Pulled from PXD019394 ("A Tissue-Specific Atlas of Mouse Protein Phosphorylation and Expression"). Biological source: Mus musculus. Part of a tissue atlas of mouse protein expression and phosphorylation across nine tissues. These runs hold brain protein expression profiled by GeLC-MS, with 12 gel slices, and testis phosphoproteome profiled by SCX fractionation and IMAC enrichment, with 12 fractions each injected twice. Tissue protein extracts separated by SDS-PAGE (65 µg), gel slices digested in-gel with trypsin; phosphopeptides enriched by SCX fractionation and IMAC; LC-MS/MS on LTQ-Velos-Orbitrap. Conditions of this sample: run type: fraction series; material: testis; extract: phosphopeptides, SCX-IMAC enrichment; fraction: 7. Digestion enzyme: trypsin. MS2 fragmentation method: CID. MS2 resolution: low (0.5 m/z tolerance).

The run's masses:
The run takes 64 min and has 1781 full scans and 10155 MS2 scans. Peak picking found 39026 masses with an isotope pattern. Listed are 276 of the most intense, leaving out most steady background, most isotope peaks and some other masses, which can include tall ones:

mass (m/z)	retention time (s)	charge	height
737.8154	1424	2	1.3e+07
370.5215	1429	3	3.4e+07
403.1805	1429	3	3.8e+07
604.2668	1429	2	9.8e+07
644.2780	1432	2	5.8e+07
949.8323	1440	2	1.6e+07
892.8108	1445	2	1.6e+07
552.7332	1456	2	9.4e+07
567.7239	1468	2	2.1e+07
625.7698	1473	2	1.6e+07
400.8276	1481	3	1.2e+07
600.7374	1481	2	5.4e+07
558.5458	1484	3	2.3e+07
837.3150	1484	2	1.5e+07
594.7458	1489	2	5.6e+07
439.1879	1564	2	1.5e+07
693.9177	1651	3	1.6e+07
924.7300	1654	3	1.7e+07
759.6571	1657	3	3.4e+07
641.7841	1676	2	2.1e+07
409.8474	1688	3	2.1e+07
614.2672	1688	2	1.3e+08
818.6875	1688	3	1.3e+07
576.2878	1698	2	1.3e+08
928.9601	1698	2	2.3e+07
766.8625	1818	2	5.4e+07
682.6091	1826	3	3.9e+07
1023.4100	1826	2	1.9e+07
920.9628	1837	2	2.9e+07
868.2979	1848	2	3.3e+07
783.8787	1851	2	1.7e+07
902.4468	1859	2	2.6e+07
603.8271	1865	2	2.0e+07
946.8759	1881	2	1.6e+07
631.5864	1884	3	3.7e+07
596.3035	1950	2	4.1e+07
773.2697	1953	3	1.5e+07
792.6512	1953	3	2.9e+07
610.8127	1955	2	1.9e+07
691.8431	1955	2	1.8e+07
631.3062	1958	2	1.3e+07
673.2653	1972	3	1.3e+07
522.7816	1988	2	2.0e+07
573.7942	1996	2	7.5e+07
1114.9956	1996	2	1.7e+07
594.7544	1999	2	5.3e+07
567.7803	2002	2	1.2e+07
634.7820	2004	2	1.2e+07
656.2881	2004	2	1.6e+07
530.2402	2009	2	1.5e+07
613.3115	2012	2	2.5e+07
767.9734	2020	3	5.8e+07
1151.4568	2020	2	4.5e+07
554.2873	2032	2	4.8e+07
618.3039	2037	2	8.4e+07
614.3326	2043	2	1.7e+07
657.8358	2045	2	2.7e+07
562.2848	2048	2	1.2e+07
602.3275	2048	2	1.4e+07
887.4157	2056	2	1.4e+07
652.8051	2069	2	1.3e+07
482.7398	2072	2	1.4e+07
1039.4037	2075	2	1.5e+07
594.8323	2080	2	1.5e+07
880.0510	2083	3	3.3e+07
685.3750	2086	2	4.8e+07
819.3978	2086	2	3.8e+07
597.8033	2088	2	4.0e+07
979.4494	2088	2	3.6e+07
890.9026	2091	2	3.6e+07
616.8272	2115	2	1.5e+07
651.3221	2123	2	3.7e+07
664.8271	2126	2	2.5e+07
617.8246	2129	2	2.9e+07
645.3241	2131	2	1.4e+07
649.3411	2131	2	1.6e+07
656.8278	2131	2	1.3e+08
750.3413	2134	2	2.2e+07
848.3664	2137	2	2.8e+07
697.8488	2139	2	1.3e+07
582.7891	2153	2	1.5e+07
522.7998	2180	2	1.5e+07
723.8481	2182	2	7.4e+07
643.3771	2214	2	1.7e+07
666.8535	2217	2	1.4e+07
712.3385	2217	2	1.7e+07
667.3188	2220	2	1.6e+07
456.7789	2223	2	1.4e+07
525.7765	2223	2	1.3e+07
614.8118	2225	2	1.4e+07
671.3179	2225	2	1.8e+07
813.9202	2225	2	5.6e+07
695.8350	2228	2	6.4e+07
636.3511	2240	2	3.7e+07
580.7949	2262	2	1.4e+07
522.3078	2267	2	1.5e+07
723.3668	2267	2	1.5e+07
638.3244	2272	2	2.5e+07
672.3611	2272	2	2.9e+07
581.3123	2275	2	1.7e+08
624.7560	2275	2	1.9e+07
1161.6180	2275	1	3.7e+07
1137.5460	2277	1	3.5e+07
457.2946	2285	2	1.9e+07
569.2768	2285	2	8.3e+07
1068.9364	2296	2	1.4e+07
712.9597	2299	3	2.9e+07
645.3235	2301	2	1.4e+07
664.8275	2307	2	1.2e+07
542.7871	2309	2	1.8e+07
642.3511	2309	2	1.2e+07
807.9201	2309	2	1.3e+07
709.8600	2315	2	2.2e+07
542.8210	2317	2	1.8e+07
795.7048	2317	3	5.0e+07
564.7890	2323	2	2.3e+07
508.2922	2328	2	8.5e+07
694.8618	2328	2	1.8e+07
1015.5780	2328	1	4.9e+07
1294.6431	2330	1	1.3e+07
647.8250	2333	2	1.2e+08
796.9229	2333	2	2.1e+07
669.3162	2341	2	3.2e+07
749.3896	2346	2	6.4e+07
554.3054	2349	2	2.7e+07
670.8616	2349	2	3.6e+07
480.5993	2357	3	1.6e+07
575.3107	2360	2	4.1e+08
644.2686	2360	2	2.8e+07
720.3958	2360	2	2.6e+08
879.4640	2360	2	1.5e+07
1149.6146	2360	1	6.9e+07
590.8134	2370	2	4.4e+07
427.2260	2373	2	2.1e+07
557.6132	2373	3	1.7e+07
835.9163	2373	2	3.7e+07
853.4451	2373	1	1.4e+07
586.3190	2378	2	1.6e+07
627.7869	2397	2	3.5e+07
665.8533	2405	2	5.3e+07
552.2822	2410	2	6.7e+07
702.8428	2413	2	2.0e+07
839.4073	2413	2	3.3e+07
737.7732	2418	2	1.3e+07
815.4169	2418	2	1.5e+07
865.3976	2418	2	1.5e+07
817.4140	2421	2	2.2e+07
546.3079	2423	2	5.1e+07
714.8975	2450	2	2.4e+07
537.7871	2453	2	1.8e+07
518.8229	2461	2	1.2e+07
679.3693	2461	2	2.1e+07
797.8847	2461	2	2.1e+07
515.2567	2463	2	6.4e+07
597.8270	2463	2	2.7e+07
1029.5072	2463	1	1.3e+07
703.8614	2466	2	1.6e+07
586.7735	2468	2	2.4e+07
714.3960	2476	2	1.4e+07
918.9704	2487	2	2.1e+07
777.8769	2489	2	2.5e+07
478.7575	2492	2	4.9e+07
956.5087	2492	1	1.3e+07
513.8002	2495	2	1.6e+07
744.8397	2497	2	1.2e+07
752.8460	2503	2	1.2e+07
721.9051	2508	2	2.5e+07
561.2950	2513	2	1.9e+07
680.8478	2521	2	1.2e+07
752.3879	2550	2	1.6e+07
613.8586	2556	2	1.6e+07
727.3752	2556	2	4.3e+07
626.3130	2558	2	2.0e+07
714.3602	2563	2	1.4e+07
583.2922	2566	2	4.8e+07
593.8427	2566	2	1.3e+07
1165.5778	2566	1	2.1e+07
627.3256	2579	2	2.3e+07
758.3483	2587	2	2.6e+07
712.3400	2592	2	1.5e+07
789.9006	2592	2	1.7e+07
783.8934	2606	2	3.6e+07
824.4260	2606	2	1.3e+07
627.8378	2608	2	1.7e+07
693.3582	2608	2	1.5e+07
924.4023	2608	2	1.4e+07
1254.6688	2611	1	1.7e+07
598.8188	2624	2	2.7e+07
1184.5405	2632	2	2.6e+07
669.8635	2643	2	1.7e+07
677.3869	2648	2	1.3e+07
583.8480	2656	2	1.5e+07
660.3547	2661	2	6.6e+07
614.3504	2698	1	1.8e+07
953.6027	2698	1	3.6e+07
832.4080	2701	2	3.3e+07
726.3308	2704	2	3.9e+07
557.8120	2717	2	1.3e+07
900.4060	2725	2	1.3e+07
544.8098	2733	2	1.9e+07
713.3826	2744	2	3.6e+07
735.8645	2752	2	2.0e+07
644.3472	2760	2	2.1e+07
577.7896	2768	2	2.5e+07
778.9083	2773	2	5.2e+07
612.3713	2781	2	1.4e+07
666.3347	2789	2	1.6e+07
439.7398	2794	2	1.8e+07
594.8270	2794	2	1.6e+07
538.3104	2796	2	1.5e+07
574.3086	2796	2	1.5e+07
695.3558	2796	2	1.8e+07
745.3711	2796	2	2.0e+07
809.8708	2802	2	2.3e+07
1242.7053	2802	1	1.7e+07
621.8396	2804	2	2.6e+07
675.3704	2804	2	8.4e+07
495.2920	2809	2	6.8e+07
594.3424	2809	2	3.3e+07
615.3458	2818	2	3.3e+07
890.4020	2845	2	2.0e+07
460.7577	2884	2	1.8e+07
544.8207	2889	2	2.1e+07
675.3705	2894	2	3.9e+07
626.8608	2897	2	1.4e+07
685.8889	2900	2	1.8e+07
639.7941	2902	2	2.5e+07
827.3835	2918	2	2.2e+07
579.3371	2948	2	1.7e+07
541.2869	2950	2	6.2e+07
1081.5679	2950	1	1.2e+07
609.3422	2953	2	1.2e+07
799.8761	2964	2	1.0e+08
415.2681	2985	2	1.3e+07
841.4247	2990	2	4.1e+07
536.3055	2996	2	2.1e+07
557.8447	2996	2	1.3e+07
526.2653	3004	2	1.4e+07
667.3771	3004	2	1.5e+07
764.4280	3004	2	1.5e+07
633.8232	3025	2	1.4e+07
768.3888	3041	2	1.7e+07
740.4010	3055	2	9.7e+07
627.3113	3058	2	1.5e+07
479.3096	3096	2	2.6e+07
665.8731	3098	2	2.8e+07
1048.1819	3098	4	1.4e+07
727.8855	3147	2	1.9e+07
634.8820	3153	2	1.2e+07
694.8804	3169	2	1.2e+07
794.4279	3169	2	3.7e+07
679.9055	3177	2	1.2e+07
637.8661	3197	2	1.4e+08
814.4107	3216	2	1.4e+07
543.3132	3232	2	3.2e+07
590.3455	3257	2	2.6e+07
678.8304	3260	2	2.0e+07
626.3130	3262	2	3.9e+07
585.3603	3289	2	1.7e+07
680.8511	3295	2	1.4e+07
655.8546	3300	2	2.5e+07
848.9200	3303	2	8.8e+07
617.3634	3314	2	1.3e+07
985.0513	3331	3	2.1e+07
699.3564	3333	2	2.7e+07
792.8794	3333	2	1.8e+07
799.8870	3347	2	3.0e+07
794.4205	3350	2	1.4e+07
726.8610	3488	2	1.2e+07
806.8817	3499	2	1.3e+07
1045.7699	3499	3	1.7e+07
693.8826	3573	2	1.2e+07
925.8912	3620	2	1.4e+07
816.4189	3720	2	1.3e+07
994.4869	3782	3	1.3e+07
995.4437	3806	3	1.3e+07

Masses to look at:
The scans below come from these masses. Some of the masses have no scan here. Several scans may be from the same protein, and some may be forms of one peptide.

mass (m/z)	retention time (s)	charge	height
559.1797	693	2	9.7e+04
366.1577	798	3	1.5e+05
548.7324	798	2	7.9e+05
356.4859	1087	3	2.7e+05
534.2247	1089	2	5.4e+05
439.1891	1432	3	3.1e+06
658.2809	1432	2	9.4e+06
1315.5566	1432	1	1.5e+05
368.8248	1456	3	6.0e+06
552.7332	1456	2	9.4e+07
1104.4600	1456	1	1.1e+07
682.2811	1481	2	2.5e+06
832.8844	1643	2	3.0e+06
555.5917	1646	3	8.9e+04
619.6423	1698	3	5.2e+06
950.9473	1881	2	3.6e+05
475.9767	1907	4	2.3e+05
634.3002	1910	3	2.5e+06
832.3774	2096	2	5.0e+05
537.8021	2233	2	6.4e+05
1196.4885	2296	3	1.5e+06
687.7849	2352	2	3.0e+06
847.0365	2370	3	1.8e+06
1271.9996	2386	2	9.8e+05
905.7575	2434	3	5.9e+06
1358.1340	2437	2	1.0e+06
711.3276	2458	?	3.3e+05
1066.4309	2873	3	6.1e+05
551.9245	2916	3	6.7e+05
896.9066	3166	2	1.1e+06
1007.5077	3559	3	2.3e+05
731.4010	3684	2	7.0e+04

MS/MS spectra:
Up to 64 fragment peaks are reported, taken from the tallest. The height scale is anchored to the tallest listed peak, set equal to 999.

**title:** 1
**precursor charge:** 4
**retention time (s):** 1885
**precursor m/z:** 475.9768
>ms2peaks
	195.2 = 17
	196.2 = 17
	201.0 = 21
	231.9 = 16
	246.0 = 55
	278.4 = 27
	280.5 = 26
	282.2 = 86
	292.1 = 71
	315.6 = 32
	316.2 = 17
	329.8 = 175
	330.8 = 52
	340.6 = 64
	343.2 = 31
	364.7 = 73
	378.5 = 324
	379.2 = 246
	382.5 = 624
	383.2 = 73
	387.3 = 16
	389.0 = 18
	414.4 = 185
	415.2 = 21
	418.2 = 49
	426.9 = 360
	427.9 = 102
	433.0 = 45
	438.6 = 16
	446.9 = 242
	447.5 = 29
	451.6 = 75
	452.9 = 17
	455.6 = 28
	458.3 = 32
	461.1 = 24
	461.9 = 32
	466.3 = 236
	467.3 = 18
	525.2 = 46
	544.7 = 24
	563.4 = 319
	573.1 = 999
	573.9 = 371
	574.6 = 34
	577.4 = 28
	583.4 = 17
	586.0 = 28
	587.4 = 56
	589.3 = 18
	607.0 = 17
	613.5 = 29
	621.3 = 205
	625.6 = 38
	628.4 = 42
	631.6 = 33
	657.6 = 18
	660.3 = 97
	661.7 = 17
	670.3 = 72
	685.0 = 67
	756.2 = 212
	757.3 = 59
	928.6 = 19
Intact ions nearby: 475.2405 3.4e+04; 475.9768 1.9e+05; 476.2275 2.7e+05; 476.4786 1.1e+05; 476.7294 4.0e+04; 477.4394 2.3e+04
Peptide candidates:
  RS[+79.9663]PS[+79.9663]PAPPPPPPPPPPR	99%
Labelled peaks: 282.2 y5²⁺; 329.8 b6-H3PO4²⁺; 378.5 b6²⁺ or b7-H3PO4²⁺; 426.9 b8-H3PO4²⁺ or b7²⁺; 466.3 y4; 467.3 y4 iso1; 563.4 y5; 573.1 y11²⁺ or b10²⁺; 621.3 b11²⁺; 660.3 y6; 685.0 b5; 756.2 b6

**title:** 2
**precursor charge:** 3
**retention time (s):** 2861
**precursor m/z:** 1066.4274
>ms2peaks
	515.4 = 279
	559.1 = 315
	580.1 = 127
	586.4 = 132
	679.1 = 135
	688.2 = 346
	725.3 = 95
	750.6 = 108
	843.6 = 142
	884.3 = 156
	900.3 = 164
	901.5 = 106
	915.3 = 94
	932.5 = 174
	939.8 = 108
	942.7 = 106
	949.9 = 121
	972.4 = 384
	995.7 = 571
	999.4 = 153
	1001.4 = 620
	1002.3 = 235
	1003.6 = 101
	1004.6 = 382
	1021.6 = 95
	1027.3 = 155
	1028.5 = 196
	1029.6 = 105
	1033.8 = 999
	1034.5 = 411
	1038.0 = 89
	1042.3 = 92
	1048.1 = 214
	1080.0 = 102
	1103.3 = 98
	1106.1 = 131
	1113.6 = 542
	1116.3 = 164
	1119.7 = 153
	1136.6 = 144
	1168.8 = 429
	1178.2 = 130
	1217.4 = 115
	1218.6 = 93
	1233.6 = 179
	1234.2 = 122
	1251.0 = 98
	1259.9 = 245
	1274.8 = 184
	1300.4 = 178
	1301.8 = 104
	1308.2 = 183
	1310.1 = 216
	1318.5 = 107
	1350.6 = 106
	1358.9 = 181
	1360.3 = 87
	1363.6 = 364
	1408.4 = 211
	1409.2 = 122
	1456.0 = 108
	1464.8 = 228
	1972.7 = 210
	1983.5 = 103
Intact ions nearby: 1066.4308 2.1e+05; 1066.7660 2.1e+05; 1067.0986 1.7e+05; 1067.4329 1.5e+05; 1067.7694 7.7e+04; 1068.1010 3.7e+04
Peptide candidates:
  APTLAEMEEMNTS[+79.9663]EEEES[+79.9663]PC[+57.0215]GEVALKR	50%
  APTLAEMEEMNT[+79.9663]S[+79.9663]EEEESPC[+57.0215]GEVALKR	30%
  APTLAEMEEMNT[+79.9663]SEEEES[+79.9663]PC[+57.0215]GEVALKR	10%
Labelled peaks (top candidate): 515.4 y9²⁺; 586.4 y5; 932.5 y8; 972.4 b9; 1001.4 b17²⁺; 1004.6 y25-H2O³⁺; 1033.8 parent-H3PO4³⁺; 1048.1 y17²⁺; 1103.3 b10; 1113.6 y18²⁺; 1178.2 y19²⁺; 1217.4 b11; 1308.2 y21²⁺; 1318.5 b12; 1363.6 y22-H2O²⁺; 1408.4 y23²⁺; 1464.8 y24²⁺

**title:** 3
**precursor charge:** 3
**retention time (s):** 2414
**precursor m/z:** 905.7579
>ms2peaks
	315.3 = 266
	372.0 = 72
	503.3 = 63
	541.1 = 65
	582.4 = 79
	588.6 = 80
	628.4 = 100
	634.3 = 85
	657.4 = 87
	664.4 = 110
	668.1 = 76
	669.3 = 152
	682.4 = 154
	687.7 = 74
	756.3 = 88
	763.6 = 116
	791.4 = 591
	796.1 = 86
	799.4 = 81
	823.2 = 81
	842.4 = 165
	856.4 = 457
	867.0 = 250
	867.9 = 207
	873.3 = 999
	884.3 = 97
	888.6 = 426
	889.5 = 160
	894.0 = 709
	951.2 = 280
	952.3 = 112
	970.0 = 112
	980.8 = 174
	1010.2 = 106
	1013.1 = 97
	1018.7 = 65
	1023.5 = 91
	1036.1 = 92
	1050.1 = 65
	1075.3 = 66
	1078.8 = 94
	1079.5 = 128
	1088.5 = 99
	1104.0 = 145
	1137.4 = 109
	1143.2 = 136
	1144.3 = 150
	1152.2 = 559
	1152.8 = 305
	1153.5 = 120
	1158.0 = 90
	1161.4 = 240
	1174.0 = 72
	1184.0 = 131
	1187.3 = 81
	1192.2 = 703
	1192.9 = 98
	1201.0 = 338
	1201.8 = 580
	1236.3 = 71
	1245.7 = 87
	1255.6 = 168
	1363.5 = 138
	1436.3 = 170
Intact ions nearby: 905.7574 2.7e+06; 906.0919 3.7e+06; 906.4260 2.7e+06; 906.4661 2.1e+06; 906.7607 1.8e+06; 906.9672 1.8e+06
Peptide candidates:
  KPPAPPS[+79.9663]PVQSQS[+79.9663]PSTNWSPAVPAK	70%
  KPPAPPS[+79.9663]PVQS[+79.9663]QSPSTNWSPAVPAK	20%
Labelled peaks (top candidate): 315.3 y3; 582.4 y6; 657.4 b7-H3PO4; 669.3 y7; 682.4 b13-H3PO4²⁺; 823.2 b15²⁺; 873.3 parent-H3PO4³⁺; 951.2 b9; 952.3 b9 iso1; 980.8 y18²⁺; 1018.7 b19-H3PO4²⁺; 1079.5 b10; 1104.0 y20-H2O²⁺; 1152.2 b22-H3PO4²⁺; 1161.4 y21²⁺; 1192.2 b22-H2O²⁺; 1201.0 b22²⁺; 1245.7 y23²⁺; 1363.5 b13-H3PO4

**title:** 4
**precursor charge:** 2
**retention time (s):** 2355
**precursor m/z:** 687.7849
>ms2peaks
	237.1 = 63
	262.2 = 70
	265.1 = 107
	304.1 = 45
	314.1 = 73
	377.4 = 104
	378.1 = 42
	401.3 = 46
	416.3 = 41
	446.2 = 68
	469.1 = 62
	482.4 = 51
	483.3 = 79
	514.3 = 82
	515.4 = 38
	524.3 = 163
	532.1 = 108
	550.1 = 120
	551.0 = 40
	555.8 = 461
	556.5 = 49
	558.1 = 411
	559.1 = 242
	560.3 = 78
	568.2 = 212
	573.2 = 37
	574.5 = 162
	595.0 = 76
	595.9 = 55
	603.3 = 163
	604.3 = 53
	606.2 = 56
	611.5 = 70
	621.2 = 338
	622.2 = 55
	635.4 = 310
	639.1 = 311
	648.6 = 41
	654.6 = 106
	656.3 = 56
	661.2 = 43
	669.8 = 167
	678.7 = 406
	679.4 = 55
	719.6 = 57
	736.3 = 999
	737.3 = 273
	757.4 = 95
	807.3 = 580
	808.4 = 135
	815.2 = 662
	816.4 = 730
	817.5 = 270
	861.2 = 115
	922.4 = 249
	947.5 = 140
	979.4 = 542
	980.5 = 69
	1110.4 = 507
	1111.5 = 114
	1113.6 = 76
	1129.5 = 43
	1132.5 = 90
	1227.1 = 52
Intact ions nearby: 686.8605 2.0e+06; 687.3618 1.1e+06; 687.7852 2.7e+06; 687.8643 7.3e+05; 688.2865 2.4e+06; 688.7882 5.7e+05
Peptide candidates:
  YTMGDAPDFDRS	99%
Labelled peaks: 237.1 a2; 262.2 y2; 265.1 b2; 377.4 y3; 524.3 y4; 550.1 b5-H2O; 551.0 b5-H2O iso1; 555.8 y10²⁺; 568.2 b5; 606.2 y11²⁺; 621.2 b6-H2O or y5-H2O; 635.4 b11²⁺; 639.1 y5 or b6; 678.7 parent-H2O²⁺; 736.3 y6; 737.3 y6 iso1; 807.3 y7; 808.4 y7 iso1; 922.4 y8; 979.4 y9; 1110.4 y10; 1111.5 y10 iso1; 1113.6 b10

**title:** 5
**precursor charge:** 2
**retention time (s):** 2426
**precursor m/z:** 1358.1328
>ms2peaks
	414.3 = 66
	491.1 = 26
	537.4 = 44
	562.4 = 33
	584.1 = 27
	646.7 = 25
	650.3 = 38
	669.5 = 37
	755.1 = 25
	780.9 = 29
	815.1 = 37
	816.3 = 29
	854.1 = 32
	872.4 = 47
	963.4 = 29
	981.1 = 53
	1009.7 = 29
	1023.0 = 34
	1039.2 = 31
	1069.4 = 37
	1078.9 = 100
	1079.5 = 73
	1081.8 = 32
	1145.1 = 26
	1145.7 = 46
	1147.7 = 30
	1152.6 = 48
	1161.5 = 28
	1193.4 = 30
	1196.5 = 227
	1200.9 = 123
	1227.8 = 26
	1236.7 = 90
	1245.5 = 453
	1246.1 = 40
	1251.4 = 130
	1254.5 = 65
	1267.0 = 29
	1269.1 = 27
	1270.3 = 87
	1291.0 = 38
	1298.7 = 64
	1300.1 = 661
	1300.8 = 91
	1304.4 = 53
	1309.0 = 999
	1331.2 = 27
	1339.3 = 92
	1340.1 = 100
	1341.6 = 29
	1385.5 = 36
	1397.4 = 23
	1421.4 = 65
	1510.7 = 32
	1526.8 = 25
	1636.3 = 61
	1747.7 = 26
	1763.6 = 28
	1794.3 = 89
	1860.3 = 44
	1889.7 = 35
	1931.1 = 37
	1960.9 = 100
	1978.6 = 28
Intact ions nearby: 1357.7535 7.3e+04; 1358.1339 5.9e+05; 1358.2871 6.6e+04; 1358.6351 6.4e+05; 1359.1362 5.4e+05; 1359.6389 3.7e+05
Peptide candidates:
  KPPAPPS[+79.9663]PVQSQS[+79.9663]PSTNWSPAVPAK	50%
  KPPAPPS[+79.9663]PVQSQSPSTNWS[+79.9663]PAVPAK	15%
  KPPAPPS[+79.9663]PVQS[+79.9663]QSPSTNWSPAVPAK	15%
Labelled peaks (top candidate): 414.3 y4; 491.1 b5; 669.5 y7; 981.1 y18²⁺; 1079.5 b10; 1161.5 y21²⁺; 1196.5 b12-H3PO4; 1200.9 b22²⁺ or b23-H3PO4²⁺; 1245.5 y23²⁺; 1254.5 y12; 1309.0 parent-H3PO4²⁺; 1747.7 y16-NH3; 1960.9 y18

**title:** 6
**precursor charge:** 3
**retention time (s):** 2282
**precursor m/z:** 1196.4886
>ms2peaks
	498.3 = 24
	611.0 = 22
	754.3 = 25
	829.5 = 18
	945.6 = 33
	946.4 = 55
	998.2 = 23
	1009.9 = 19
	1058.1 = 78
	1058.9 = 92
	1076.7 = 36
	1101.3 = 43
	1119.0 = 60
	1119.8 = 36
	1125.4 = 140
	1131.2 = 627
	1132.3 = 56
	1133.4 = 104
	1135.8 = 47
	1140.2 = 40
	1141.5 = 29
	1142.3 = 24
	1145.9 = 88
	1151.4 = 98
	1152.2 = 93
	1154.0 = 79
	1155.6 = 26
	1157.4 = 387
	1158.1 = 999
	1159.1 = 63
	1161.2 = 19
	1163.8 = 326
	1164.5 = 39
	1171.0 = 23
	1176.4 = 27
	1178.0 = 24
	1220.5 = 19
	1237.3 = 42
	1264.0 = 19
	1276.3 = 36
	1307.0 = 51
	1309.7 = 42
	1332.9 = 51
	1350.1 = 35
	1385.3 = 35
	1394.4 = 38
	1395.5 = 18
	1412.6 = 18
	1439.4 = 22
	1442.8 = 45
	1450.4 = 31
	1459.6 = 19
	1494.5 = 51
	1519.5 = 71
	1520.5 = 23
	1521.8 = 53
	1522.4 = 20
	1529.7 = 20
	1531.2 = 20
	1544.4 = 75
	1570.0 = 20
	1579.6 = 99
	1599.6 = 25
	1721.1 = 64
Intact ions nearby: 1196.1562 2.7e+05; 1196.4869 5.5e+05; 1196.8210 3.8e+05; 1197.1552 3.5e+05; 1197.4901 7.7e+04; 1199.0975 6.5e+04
Peptide candidates:
  AVSTAAAMSSS[+79.9663]SSSS[+79.9663]PKEETYEEDREFESQAK isolated at M+1	15%
  AVSTAAAMSSSS[+79.9663]SSS[+79.9663]PKEETYEEDREFESQAK isolated at M+1	10%
  AVSTAAAMSS[+79.9663]SSSSS[+79.9663]PKEETYEEDREFESQAK isolated at M+1	10%
  AVSTAAAMSSSSS[+79.9663]SS[+79.9663]PKEETYEEDREFESQAK isolated at M+1	10%
Labelled peaks (top candidate): 945.6 y15²⁺; 946.4 b11-H3PO4; 1058.1 y17²⁺; 1131.2 b12; 1132.3 b12 iso1; 1133.4 y30-H2O³⁺ or y18-NH3²⁺; 1141.5 y18²⁺; 1163.8 parent-H3PO4³⁺; 1350.1 y23-H3PO4²⁺; 1442.8 y24²⁺; 1579.6 y27²⁺; 1599.6 b17-H3PO4

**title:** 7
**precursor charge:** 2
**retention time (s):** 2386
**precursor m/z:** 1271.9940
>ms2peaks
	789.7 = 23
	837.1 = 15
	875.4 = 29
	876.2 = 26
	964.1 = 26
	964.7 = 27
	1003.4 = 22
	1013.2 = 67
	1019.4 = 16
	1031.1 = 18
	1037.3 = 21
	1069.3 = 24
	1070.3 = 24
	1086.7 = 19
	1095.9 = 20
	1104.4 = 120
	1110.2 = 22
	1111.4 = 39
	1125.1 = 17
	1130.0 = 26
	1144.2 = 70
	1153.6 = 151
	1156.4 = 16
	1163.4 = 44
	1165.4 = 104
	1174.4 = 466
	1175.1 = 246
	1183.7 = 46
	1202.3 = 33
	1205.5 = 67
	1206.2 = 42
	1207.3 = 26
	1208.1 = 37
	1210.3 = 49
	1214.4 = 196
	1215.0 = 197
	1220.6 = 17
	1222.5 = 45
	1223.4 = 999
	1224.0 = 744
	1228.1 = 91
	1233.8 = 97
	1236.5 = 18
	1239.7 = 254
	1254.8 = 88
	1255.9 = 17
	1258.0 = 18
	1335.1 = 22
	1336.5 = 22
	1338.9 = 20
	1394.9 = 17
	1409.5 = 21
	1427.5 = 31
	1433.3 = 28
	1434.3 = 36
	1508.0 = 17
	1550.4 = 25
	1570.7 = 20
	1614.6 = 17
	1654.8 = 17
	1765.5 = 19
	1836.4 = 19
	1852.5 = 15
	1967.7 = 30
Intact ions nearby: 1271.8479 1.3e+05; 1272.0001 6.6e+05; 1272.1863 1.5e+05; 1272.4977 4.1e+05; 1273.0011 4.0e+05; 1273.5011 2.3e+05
Peptide candidates:
  AS[+79.9663]PALGSGHHDGSGDS[+79.9663]LEMSSLDR	25%
  ASPALGS[+79.9663]GHHDGSGDS[+79.9663]LEMSSLDR	15%
  AS[+79.9663]PALGSGHHDGSGDSLEMS[+79.9663]SLDR	10%
  AS[+79.9663]PALGSGHHDGSGDSLEMSS[+79.9663]LDR	10%
Labelled peaks (top candidate): 1019.4 y9-H3PO4; 1104.4 y21²⁺ or y22-H3PO4²⁺; 1156.4 b13-H3PO4; 1214.4 y10-H2O; 1223.4 parent-H3PO4²⁺; 1254.8 b13; 1255.9 b13 iso1

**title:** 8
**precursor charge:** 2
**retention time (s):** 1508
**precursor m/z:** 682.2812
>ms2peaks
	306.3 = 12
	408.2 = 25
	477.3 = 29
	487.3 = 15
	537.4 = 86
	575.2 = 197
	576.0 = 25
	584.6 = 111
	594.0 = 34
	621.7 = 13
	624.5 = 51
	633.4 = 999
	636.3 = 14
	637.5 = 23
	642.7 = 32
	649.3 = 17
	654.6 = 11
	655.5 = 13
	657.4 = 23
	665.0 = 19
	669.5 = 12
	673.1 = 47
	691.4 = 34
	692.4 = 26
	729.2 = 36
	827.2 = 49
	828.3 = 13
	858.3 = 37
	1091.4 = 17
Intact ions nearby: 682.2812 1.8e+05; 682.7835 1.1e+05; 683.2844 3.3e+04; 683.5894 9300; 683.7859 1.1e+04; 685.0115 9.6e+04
Peptide candidates:
  [-17.0265]-QRS[+79.9663]AS[+79.9663]PGPPPAR	90%
Labelled peaks: 408.2 b4-H3PO4; 537.4 y5; 575.2 b5-H3PO4; 633.4 parent-H3PO4²⁺; 673.1 b5; 691.4 y7; 729.2 b7-H3PO4; 827.2 b7; 828.3 b7 iso1; 858.3 y8; 1091.4 b11-H3PO4

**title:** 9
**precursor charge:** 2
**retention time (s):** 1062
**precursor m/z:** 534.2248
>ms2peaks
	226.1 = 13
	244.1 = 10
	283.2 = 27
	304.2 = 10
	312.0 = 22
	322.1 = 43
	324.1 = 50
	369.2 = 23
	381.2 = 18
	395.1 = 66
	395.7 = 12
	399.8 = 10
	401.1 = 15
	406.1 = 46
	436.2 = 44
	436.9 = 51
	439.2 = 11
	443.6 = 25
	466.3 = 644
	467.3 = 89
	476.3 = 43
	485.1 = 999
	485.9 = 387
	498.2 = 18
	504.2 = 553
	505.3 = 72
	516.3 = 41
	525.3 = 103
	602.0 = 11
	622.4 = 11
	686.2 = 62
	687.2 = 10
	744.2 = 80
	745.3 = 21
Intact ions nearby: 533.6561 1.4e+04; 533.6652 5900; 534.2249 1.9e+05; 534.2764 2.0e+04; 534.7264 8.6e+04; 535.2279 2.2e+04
Peptide candidates:
  RS[+79.9663]PT[+79.9663]PPPR	90%
Labelled peaks: 226.1 b2-H3PO4; 324.1 b2; 369.2 y3; 466.3 y4; 467.3 y4 iso1; 485.1 parent-H3PO4²⁺; 504.2 b4-H3PO4; 505.3 b4-H3PO4 iso1; 525.3 parent-H2O²⁺; 744.2 y6; 745.3 y6 iso1

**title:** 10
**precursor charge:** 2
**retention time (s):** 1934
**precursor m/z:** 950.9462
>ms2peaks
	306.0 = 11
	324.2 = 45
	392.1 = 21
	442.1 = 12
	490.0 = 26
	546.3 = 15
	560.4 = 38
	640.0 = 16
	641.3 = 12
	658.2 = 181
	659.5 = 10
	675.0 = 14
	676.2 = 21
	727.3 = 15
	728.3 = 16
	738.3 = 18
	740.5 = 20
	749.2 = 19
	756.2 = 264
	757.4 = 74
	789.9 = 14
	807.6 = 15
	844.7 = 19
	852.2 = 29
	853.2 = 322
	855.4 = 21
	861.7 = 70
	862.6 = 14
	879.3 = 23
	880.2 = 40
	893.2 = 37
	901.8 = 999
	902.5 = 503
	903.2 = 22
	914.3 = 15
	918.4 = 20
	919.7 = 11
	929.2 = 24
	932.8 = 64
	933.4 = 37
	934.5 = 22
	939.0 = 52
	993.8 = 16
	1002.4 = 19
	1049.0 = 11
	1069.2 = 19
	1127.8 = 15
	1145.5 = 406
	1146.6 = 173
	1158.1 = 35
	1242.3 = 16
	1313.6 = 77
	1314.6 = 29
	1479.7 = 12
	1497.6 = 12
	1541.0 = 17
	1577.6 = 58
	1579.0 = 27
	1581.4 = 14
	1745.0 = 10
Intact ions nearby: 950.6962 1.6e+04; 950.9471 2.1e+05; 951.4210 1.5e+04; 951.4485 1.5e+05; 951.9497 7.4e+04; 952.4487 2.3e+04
Peptide candidates:
  RS[+79.9663]PS[+79.9663]PAPPPPPPPPPPR	99%
Labelled peaks: 324.2 b2; 490.0 b4-H3PO4; 658.2 b6-H3PO4; 756.2 b6; 852.2 b8-H3PO4; 853.2 b7; 901.8 parent-H3PO4²⁺; 1145.5 y11; 1146.6 y11 iso1; 1313.6 y13; 1314.6 y13 iso1; 1479.7 y15-H3PO4; 1577.6 y15

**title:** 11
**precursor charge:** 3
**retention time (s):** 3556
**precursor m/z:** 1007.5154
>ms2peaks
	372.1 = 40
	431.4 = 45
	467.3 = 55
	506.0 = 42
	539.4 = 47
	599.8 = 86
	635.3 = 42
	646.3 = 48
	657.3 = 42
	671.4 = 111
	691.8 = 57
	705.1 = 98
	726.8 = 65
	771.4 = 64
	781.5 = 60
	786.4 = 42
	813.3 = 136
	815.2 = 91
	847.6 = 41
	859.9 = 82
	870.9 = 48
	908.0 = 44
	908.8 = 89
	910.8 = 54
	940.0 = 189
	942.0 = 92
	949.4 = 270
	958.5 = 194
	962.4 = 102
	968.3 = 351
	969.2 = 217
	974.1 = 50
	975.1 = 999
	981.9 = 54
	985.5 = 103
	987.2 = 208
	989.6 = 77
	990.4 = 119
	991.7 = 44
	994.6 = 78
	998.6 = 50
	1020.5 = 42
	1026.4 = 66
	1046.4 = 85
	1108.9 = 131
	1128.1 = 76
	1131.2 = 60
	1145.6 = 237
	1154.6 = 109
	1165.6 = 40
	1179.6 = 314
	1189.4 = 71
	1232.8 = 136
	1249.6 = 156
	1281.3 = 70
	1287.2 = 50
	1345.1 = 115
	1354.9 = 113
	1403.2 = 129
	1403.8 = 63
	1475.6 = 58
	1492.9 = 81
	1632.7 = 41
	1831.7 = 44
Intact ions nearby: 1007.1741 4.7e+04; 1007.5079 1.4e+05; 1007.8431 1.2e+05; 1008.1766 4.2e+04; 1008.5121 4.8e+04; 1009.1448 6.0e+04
Peptide candidates:
  ASGVEVALPSNPT[+79.9663]APAPLC[+57.0215]PHGPTLLFVK	30%
  ASGVEVALPS[+79.9663]NPTAPAPLC[+57.0215]PHGPTLLFVK	25%
  AS[+79.9663]GVEVALPSNPTAPAPLC[+57.0215]PHGPTLLFVK	10%
Labelled peaks (top candidate): 771.4 b17-H3PO4²⁺; 815.2 y15-H2O²⁺; 859.9 y16²⁺ or y24³⁺; 908.0 b19-H3PO4²⁺; 975.1 parent-H3PO4³⁺; 989.6 y18-H2O²⁺; 994.6 y9-NH3; 998.6 y18²⁺; 1046.4 y19-H2O²⁺; 1108.9 y10; 1249.6 b25-NH3²⁺ or b25-H2O²⁺; 1345.1 y25-H2O²⁺ or y25-NH3²⁺; 1403.2 y26²⁺; 1475.6 y28²⁺

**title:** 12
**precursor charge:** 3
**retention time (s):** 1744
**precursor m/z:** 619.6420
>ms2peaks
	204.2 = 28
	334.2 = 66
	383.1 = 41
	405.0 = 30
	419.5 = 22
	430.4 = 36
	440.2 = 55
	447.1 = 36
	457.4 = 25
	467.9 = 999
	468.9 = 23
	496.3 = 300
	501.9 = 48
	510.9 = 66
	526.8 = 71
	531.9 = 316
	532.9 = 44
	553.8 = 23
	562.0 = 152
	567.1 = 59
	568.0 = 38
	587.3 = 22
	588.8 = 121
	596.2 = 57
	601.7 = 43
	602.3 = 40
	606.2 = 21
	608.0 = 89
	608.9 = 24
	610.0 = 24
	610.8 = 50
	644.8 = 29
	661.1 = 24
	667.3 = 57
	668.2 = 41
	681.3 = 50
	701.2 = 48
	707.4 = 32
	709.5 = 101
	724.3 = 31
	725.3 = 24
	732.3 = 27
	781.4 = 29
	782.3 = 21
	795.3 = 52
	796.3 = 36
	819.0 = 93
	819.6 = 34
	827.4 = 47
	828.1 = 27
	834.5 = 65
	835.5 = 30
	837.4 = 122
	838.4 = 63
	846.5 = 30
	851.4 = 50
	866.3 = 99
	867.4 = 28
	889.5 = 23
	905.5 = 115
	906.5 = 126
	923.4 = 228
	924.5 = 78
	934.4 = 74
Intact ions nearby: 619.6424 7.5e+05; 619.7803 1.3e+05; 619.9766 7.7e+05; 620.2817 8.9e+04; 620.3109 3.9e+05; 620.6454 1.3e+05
Peptide candidates:
  VGP[+15.9949]P[+15.9949]GPSGNAGPP[+15.9949]GPP[+15.9949]GPVGK	60%
  VGPP[+15.9949]GP[+15.9949]SGNAGPP[+15.9949]GPP[+15.9949]GPVGK	5%
Labelled peaks (top candidate): 383.1 b4; 467.9 y10²⁺; 496.3 y11²⁺; 531.9 y12²⁺; 588.8 y13²⁺; 606.2 b7-H2O; 667.3 y7; 681.3 b8; 709.5 y16²⁺; 724.3 y8; 795.3 b9; 837.4 y9; 838.4 y9 iso1; 866.3 b10; 867.4 b10 iso1; 923.4 b11; 924.5 b11 iso1; 934.4 y10

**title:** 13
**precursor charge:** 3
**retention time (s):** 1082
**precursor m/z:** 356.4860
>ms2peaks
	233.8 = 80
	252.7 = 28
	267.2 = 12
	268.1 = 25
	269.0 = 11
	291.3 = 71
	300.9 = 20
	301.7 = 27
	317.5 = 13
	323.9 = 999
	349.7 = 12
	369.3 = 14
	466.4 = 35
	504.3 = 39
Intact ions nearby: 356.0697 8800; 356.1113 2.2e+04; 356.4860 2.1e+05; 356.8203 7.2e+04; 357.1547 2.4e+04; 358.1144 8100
Peptide candidates:
  RS[+79.9663]PT[+79.9663]PPPR	90%
Labelled peaks: 233.8 y4²⁺; 252.7 b4-H3PO4²⁺; 323.9 parent-H3PO4³⁺; 466.4 y4; 504.3 b4-H3PO4

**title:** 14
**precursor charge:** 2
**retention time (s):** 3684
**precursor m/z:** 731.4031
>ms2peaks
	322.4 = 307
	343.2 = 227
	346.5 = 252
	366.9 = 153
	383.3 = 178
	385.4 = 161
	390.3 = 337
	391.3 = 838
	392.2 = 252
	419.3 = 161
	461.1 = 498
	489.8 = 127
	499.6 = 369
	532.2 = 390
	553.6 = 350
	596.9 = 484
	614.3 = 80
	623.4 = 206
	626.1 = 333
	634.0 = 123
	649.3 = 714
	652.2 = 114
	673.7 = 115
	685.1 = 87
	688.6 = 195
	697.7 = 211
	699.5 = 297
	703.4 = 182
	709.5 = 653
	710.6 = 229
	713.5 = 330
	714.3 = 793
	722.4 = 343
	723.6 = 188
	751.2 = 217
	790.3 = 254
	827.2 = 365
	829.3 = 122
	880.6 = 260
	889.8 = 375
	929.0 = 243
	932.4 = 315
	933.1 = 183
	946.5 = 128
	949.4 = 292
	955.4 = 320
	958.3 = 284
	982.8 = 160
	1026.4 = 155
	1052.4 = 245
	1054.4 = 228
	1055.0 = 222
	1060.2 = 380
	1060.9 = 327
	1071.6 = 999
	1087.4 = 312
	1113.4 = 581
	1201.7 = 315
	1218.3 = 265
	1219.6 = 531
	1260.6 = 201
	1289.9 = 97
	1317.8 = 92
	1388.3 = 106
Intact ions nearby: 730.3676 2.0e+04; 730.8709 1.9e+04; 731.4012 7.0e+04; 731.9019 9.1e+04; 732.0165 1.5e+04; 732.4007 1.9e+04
Peptide candidates:
  SSNINSILELFPK	98%
Labelled peaks: 385.4 b4-NH3; 391.3 y3; 392.2 y3 iso1; 699.5 b7-NH3; 722.4 parent-H2O²⁺; 829.3 b8; 946.5 y8; 1060.9 y9; 1071.6 b10

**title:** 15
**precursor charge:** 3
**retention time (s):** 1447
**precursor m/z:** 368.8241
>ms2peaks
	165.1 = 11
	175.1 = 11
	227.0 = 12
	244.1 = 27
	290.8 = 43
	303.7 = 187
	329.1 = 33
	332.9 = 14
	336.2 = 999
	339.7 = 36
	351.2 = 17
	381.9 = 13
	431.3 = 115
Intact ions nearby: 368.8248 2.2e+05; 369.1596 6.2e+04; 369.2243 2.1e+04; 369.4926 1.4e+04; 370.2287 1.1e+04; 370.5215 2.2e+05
Peptide candidates:
  SRVS[+79.9663]VS[+79.9663]PGR	95%
Labelled peaks: 244.1 b2; 329.1 y3; 336.2 parent-H3PO4³⁺; 339.7 b6-H3PO4²⁺; 431.3 y7²⁺

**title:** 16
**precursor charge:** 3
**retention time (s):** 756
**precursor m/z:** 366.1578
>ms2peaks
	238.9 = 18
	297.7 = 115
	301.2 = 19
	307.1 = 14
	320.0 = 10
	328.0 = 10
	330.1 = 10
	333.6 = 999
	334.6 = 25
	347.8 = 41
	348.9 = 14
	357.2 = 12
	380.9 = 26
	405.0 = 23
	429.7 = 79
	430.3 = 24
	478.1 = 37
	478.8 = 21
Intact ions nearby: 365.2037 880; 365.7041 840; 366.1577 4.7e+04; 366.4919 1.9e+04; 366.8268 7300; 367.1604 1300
Peptide candidates:
  AS[+79.9663]PS[+79.9663]PPPKR	90%
Labelled peaks: 297.7 y5²⁺; 333.6 parent-H3PO4³⁺; 380.9 y7-H3PO4²⁺; 405.0 b4-H3PO4; 429.7 y7²⁺

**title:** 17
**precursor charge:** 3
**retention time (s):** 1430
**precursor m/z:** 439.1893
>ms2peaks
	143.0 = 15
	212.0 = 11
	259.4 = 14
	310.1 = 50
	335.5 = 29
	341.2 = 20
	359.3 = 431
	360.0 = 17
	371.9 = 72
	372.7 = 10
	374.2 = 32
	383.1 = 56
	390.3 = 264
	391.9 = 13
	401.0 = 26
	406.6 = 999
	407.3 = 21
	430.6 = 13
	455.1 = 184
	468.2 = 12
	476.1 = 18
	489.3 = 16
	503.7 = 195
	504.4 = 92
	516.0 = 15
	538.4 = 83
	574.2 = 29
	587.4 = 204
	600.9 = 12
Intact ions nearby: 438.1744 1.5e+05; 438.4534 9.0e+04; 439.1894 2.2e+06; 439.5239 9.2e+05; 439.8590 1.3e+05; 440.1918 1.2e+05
Peptide candidates:
  AAS[+79.9663]PS[+79.9663]PQSVRR	98%
Labelled peaks: 310.1 b3; 359.3 y9-H3PO4³⁺; 371.9 y6²⁺; 383.1 y10-H3PO4³⁺; 406.6 parent-H3PO4³⁺; 407.3 b4; 455.1 y8-H3PO4²⁺ or y7²⁺; 476.1 b5-H3PO4; 503.7 y8²⁺; 538.4 y9-H3PO4²⁺; 574.2 b5; 587.4 y9²⁺

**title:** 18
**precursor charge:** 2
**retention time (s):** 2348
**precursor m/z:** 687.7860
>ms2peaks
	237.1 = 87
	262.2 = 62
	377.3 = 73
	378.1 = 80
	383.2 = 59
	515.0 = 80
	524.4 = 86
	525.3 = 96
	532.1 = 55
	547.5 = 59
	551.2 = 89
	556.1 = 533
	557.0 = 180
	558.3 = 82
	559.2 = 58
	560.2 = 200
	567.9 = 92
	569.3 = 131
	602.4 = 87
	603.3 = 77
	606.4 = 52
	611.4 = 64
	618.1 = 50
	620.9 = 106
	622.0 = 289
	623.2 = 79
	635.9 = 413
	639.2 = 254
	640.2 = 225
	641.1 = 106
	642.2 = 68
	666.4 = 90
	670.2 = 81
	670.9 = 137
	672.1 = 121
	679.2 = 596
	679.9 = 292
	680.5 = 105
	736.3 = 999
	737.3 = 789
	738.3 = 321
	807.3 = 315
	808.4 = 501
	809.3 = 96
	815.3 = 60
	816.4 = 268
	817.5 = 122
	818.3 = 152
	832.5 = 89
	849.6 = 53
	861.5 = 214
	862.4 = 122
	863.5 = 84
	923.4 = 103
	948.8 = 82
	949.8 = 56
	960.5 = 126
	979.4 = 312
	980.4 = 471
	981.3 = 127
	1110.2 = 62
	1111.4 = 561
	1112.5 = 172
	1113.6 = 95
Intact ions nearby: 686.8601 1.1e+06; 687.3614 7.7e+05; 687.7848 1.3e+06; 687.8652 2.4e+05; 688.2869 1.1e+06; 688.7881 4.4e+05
The same precursor as scan 4 and at about the same time. Shared peaks include that scan's y2, y3, y4, y6, y7, y9, y10²⁺ and y11²⁺.
Peptide candidates:
  YTMGDAPDFDRS	99%
Labelled peaks: 237.1 a2; 262.2 y2; 377.3 y3; 378.1 b3-H2O; 524.4 y4; 556.1 y10²⁺; 606.4 y11²⁺; 639.2 y5 or b6; 679.2 parent-H2O²⁺; 736.3 y6; 807.3 y7; 979.4 y9; 980.4 b9-H2O; 981.3 b9-H2O iso1

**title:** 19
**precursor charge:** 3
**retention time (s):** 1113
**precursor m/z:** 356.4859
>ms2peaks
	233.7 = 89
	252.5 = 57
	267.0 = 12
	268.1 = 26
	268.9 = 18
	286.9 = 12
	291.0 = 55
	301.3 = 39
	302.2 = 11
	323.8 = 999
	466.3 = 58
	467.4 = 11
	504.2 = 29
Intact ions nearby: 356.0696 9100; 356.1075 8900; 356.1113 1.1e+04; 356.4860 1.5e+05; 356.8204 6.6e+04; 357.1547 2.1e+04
Peptide candidates:
  RS[+79.9663]PT[+79.9663]PPPR	90%
Labelled peaks: 233.7 y4²⁺; 252.5 b4-H3PO4²⁺; 301.3 b5-H3PO4²⁺; 323.8 parent-H3PO4³⁺; 466.3 y4; 467.4 y4 iso1; 504.2 b4-H3PO4

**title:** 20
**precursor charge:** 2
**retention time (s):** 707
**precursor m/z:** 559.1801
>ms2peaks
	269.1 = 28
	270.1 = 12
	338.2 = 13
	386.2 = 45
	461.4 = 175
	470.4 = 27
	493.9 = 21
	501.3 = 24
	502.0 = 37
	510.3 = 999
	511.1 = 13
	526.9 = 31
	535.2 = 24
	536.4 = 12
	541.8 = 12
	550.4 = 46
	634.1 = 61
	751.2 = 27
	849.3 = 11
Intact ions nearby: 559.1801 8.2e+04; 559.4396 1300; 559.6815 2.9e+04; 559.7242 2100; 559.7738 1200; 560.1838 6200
Peptide candidates:
  HMS[+79.9663]ES[+79.9663]PNR	90%
Labelled peaks: 269.1 b2; 338.2 b3-H3PO4; 386.2 y3; 510.3 parent-H3PO4²⁺; 535.2 y4-H2O; 550.4 parent-H2O²⁺; 634.1 b5-H3PO4; 751.2 y6-H3PO4

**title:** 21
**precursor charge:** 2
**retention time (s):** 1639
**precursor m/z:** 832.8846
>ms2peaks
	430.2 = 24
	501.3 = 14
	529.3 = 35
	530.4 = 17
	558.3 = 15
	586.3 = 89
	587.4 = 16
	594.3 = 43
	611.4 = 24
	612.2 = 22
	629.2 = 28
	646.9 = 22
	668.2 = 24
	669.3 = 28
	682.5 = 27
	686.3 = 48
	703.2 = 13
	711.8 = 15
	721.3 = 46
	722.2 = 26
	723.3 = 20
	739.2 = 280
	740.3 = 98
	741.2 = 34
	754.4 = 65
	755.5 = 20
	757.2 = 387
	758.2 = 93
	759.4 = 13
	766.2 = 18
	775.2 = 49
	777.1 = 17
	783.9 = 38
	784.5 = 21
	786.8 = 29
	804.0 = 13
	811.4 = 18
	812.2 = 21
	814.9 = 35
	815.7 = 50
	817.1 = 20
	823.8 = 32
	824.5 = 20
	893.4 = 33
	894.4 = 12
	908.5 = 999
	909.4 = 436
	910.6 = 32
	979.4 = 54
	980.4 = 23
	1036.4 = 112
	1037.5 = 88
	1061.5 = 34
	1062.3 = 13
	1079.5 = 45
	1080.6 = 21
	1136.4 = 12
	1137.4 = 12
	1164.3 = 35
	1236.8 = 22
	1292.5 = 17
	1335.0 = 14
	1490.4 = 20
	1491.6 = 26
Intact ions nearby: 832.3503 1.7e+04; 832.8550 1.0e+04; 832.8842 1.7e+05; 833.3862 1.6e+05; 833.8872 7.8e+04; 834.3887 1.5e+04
Peptide candidates:
  DGEAGAQGAPGPAGPAGER	99%
Labelled peaks: 430.2 b5; 529.3 y5; 530.4 y5 iso1; 586.3 y6; 587.4 y6 iso1; 612.2 b7-NH3; 629.2 b7; 646.9 y15²⁺; 668.2 b8-H2O; 669.3 b8-NH3; 682.5 y16²⁺; 686.3 b8; 739.2 b9-H2O; 754.4 y8; 755.5 y8 iso1; 757.2 b9; 758.2 b9 iso1; 893.4 b11-H2O; 908.5 y10; 909.4 y10 iso1; 979.4 y11; 1036.4 y12; 1037.5 y12 iso1; 1061.5 b13-H2O; 1079.5 b13; 1080.6 b13 iso1

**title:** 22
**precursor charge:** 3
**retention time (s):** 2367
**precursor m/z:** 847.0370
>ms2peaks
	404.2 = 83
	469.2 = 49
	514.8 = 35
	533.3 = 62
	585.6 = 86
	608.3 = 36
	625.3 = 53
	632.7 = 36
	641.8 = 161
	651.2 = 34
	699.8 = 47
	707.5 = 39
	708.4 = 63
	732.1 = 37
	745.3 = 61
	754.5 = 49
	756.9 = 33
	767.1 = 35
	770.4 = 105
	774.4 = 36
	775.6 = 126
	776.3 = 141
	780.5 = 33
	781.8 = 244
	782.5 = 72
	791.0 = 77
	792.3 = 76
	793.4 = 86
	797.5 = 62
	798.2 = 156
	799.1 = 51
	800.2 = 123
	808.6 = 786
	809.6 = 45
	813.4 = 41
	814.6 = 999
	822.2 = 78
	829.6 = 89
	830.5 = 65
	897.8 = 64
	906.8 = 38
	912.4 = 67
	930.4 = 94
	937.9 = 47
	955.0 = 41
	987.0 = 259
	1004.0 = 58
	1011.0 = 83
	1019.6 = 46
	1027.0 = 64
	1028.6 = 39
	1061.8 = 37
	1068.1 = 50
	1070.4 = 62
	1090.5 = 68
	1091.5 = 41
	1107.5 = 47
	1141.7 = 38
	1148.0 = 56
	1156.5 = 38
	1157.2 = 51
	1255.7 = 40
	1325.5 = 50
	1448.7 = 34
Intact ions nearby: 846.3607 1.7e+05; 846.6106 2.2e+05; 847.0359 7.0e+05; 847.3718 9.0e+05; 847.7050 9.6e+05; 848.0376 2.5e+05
Peptide candidates:
  VKATS[+79.9663]PKS[+79.9663]PSAALNDS[+79.9663]LVEC[+57.0215]PK	80%
  VKATS[+79.9663]PKSPS[+79.9663]AALNDS[+79.9663]LVEC[+57.0215]PK	15%
Labelled peaks (top candidate): 404.2 y3; 469.2 b5-H3PO4; 533.3 y4; 699.8 b13²⁺; 745.3 y6; 756.9 b14²⁺; 774.4 b7-H2O; 781.8 y14-H2O²⁺; 791.0 y14²⁺; 792.3 b7; 798.2 b21³⁺; 814.6 parent-H3PO4³⁺; 897.8 b16²⁺; 912.4 y7; 937.9 y17-H3PO4²⁺; 987.0 y17²⁺; 1004.0 b18²⁺; 1019.6 b19-H3PO4²⁺; 1070.4 y18²⁺; 1107.5 y20-H3PO4²⁺; 1325.5 y11

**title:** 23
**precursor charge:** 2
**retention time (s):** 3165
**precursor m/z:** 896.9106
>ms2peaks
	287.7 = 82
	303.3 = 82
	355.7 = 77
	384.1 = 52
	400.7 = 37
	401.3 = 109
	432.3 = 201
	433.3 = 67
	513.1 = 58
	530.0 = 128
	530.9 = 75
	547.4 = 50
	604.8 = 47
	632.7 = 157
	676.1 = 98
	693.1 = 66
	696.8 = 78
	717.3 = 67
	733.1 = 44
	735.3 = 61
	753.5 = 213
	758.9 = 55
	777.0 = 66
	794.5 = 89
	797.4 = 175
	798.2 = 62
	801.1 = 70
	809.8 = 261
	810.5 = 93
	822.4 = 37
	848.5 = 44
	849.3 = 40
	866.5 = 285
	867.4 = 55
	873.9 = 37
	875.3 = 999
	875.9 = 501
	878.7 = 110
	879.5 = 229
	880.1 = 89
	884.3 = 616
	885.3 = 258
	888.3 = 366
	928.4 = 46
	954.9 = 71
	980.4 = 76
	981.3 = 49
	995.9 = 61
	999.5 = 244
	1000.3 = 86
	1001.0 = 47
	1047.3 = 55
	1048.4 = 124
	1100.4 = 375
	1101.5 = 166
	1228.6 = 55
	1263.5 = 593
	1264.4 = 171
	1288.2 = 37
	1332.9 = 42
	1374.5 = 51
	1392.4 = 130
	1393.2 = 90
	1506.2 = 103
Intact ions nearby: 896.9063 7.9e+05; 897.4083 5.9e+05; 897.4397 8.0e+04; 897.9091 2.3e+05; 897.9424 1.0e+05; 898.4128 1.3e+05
Peptide candidates:
  [+43.0058]-MLLEYTDSSYDEKR	85%
Labelled peaks: 303.3 y2; 401.3 b3; 432.3 y3; 433.3 y3 iso1; 530.0 b4; 547.4 y4; 632.7 y10²⁺; 696.8 y11²⁺; 753.5 y12²⁺; 794.5 b6; 797.4 y6; 798.2 y6 iso1; 809.8 y13²⁺ or b13²⁺; 866.5 y7-H2O; 884.3 y7; 885.3 y7 iso1; 888.3 parent-H2O²⁺; 999.5 y8; 1000.3 y8 iso1; 1100.4 y9; 1101.5 y9 iso1; 1228.6 b10-H2O; 1263.5 y10; 1264.4 y10 iso1; 1374.5 y11-H2O; 1392.4 y11; 1393.2 y11 iso1

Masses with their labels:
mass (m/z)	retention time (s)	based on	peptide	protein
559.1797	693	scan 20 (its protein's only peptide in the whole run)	HMS[+79.9663]ES[+79.9663]PNR	Ppig (rests on one peptide)
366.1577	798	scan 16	AS[+79.9663]PS[+79.9663]PPPKR	Srrm1
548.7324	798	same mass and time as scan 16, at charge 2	AS[+79.9663]PS[+79.9663]PPPKR	Srrm1
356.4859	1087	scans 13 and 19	RS[+79.9663]PT[+79.9663]PPPR	Srrm1
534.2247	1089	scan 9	RS[+79.9663]PT[+79.9663]PPPR	Srrm1
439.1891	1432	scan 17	AAS[+79.9663]PS[+79.9663]PQSVRR	Srrm1
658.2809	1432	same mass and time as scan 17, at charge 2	AAS[+79.9663]PS[+79.9663]PQSVRR	Srrm1
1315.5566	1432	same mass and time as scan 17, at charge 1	AAS[+79.9663]PS[+79.9663]PQSVRR	Srrm1
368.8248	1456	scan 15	SRVS[+79.9663]VS[+79.9663]PGR	Srrm1
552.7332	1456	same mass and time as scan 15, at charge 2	SRVS[+79.9663]VS[+79.9663]PGR	Srrm1
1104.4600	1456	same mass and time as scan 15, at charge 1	SRVS[+79.9663]VS[+79.9663]PGR	Srrm1
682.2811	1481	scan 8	[-17.0265]-QRS[+79.9663]AS[+79.9663]PGPPPAR	Scaf1
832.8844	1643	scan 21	DGEAGAQGAPGPAGPAGER	Col1a1
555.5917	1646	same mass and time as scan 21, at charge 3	DGEAGAQGAPGPAGPAGER	Col1a1
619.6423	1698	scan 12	VGP[+15.9949]P[+15.9949]GPSGNAGPP[+15.9949]GPP[+15.9949]GPVGK (uncertain)	Col1a1, if the peptide is right
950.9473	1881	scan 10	RS[+79.9663]PS[+79.9663]PAPPPPPPPPPPR	Srrm1
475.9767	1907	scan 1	RS[+79.9663]PS[+79.9663]PAPPPPPPPPPPR	Srrm1
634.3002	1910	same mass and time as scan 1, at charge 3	RS[+79.9663]PS[+79.9663]PAPPPPPPPPPPR	Srrm1
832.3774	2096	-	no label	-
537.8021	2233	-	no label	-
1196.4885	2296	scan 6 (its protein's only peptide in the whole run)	AVSTAAAMSSS[+79.9663]SSSS[+79.9663]PKEETYEEDREFESQAK isolated at M+1 (only a guess)	Hnrnpll, if the peptide is right (rests on one peptide)
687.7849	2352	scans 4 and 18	YTMGDAPDFDRS	Gstm1
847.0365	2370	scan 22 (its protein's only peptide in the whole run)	VKATS[+79.9663]PKS[+79.9663]PSAALNDS[+79.9663]LVEC[+57.0215]PK (site uncertain)	Cep55 (rests on one peptide)
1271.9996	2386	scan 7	AS[+79.9663]PALGSGHHDGSGDS[+79.9663]LEMSSLDR (only a guess)	Tomm70, if the peptide is right
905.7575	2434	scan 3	KPPAPPS[+79.9663]PVQSQS[+79.9663]PSTNWSPAVPAK (site uncertain)	Srrm1
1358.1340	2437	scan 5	KPPAPPS[+79.9663]PVQSQS[+79.9663]PSTNWSPAVPAK (uncertain)	Srrm1, if the peptide is right
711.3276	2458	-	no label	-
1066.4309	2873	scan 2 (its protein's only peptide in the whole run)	APTLAEMEEMNTS[+79.9663]EEEES[+79.9663]PC[+57.0215]GEVALKR (site uncertain)	Spire2 (rests on one peptide)
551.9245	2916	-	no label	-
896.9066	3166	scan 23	[+43.0058]-MLLEYTDSSYDEKR	Gstm1
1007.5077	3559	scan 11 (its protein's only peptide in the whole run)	ASGVEVALPSNPT[+79.9663]APAPLC[+57.0215]PHGPTLLFVK (only a guess)	Zcchc4, if the peptide is right (rests on one peptide)
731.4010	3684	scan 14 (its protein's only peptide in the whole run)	SSNINSILELFPK	Nxf3 (rests on one peptide)

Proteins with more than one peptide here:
- Scans 1, 3, 9, 10, 13, 15, 16, 17 and 19: 6 peptides of Serine/arginine repetitive matrix protein 1 (Srrm1, Q52KI8). These scans cover residues 424-432, 571-587, 590-597, 644-652, 777-787 and 804-828 of its 946 residues. Scan 5 may belong here too.
- Scans 4, 18 and 23: 2 peptides of Glutathione S-transferase Mu 1 (Gstm1, P10649). These scans cover residues 19-44 of its 218 residues.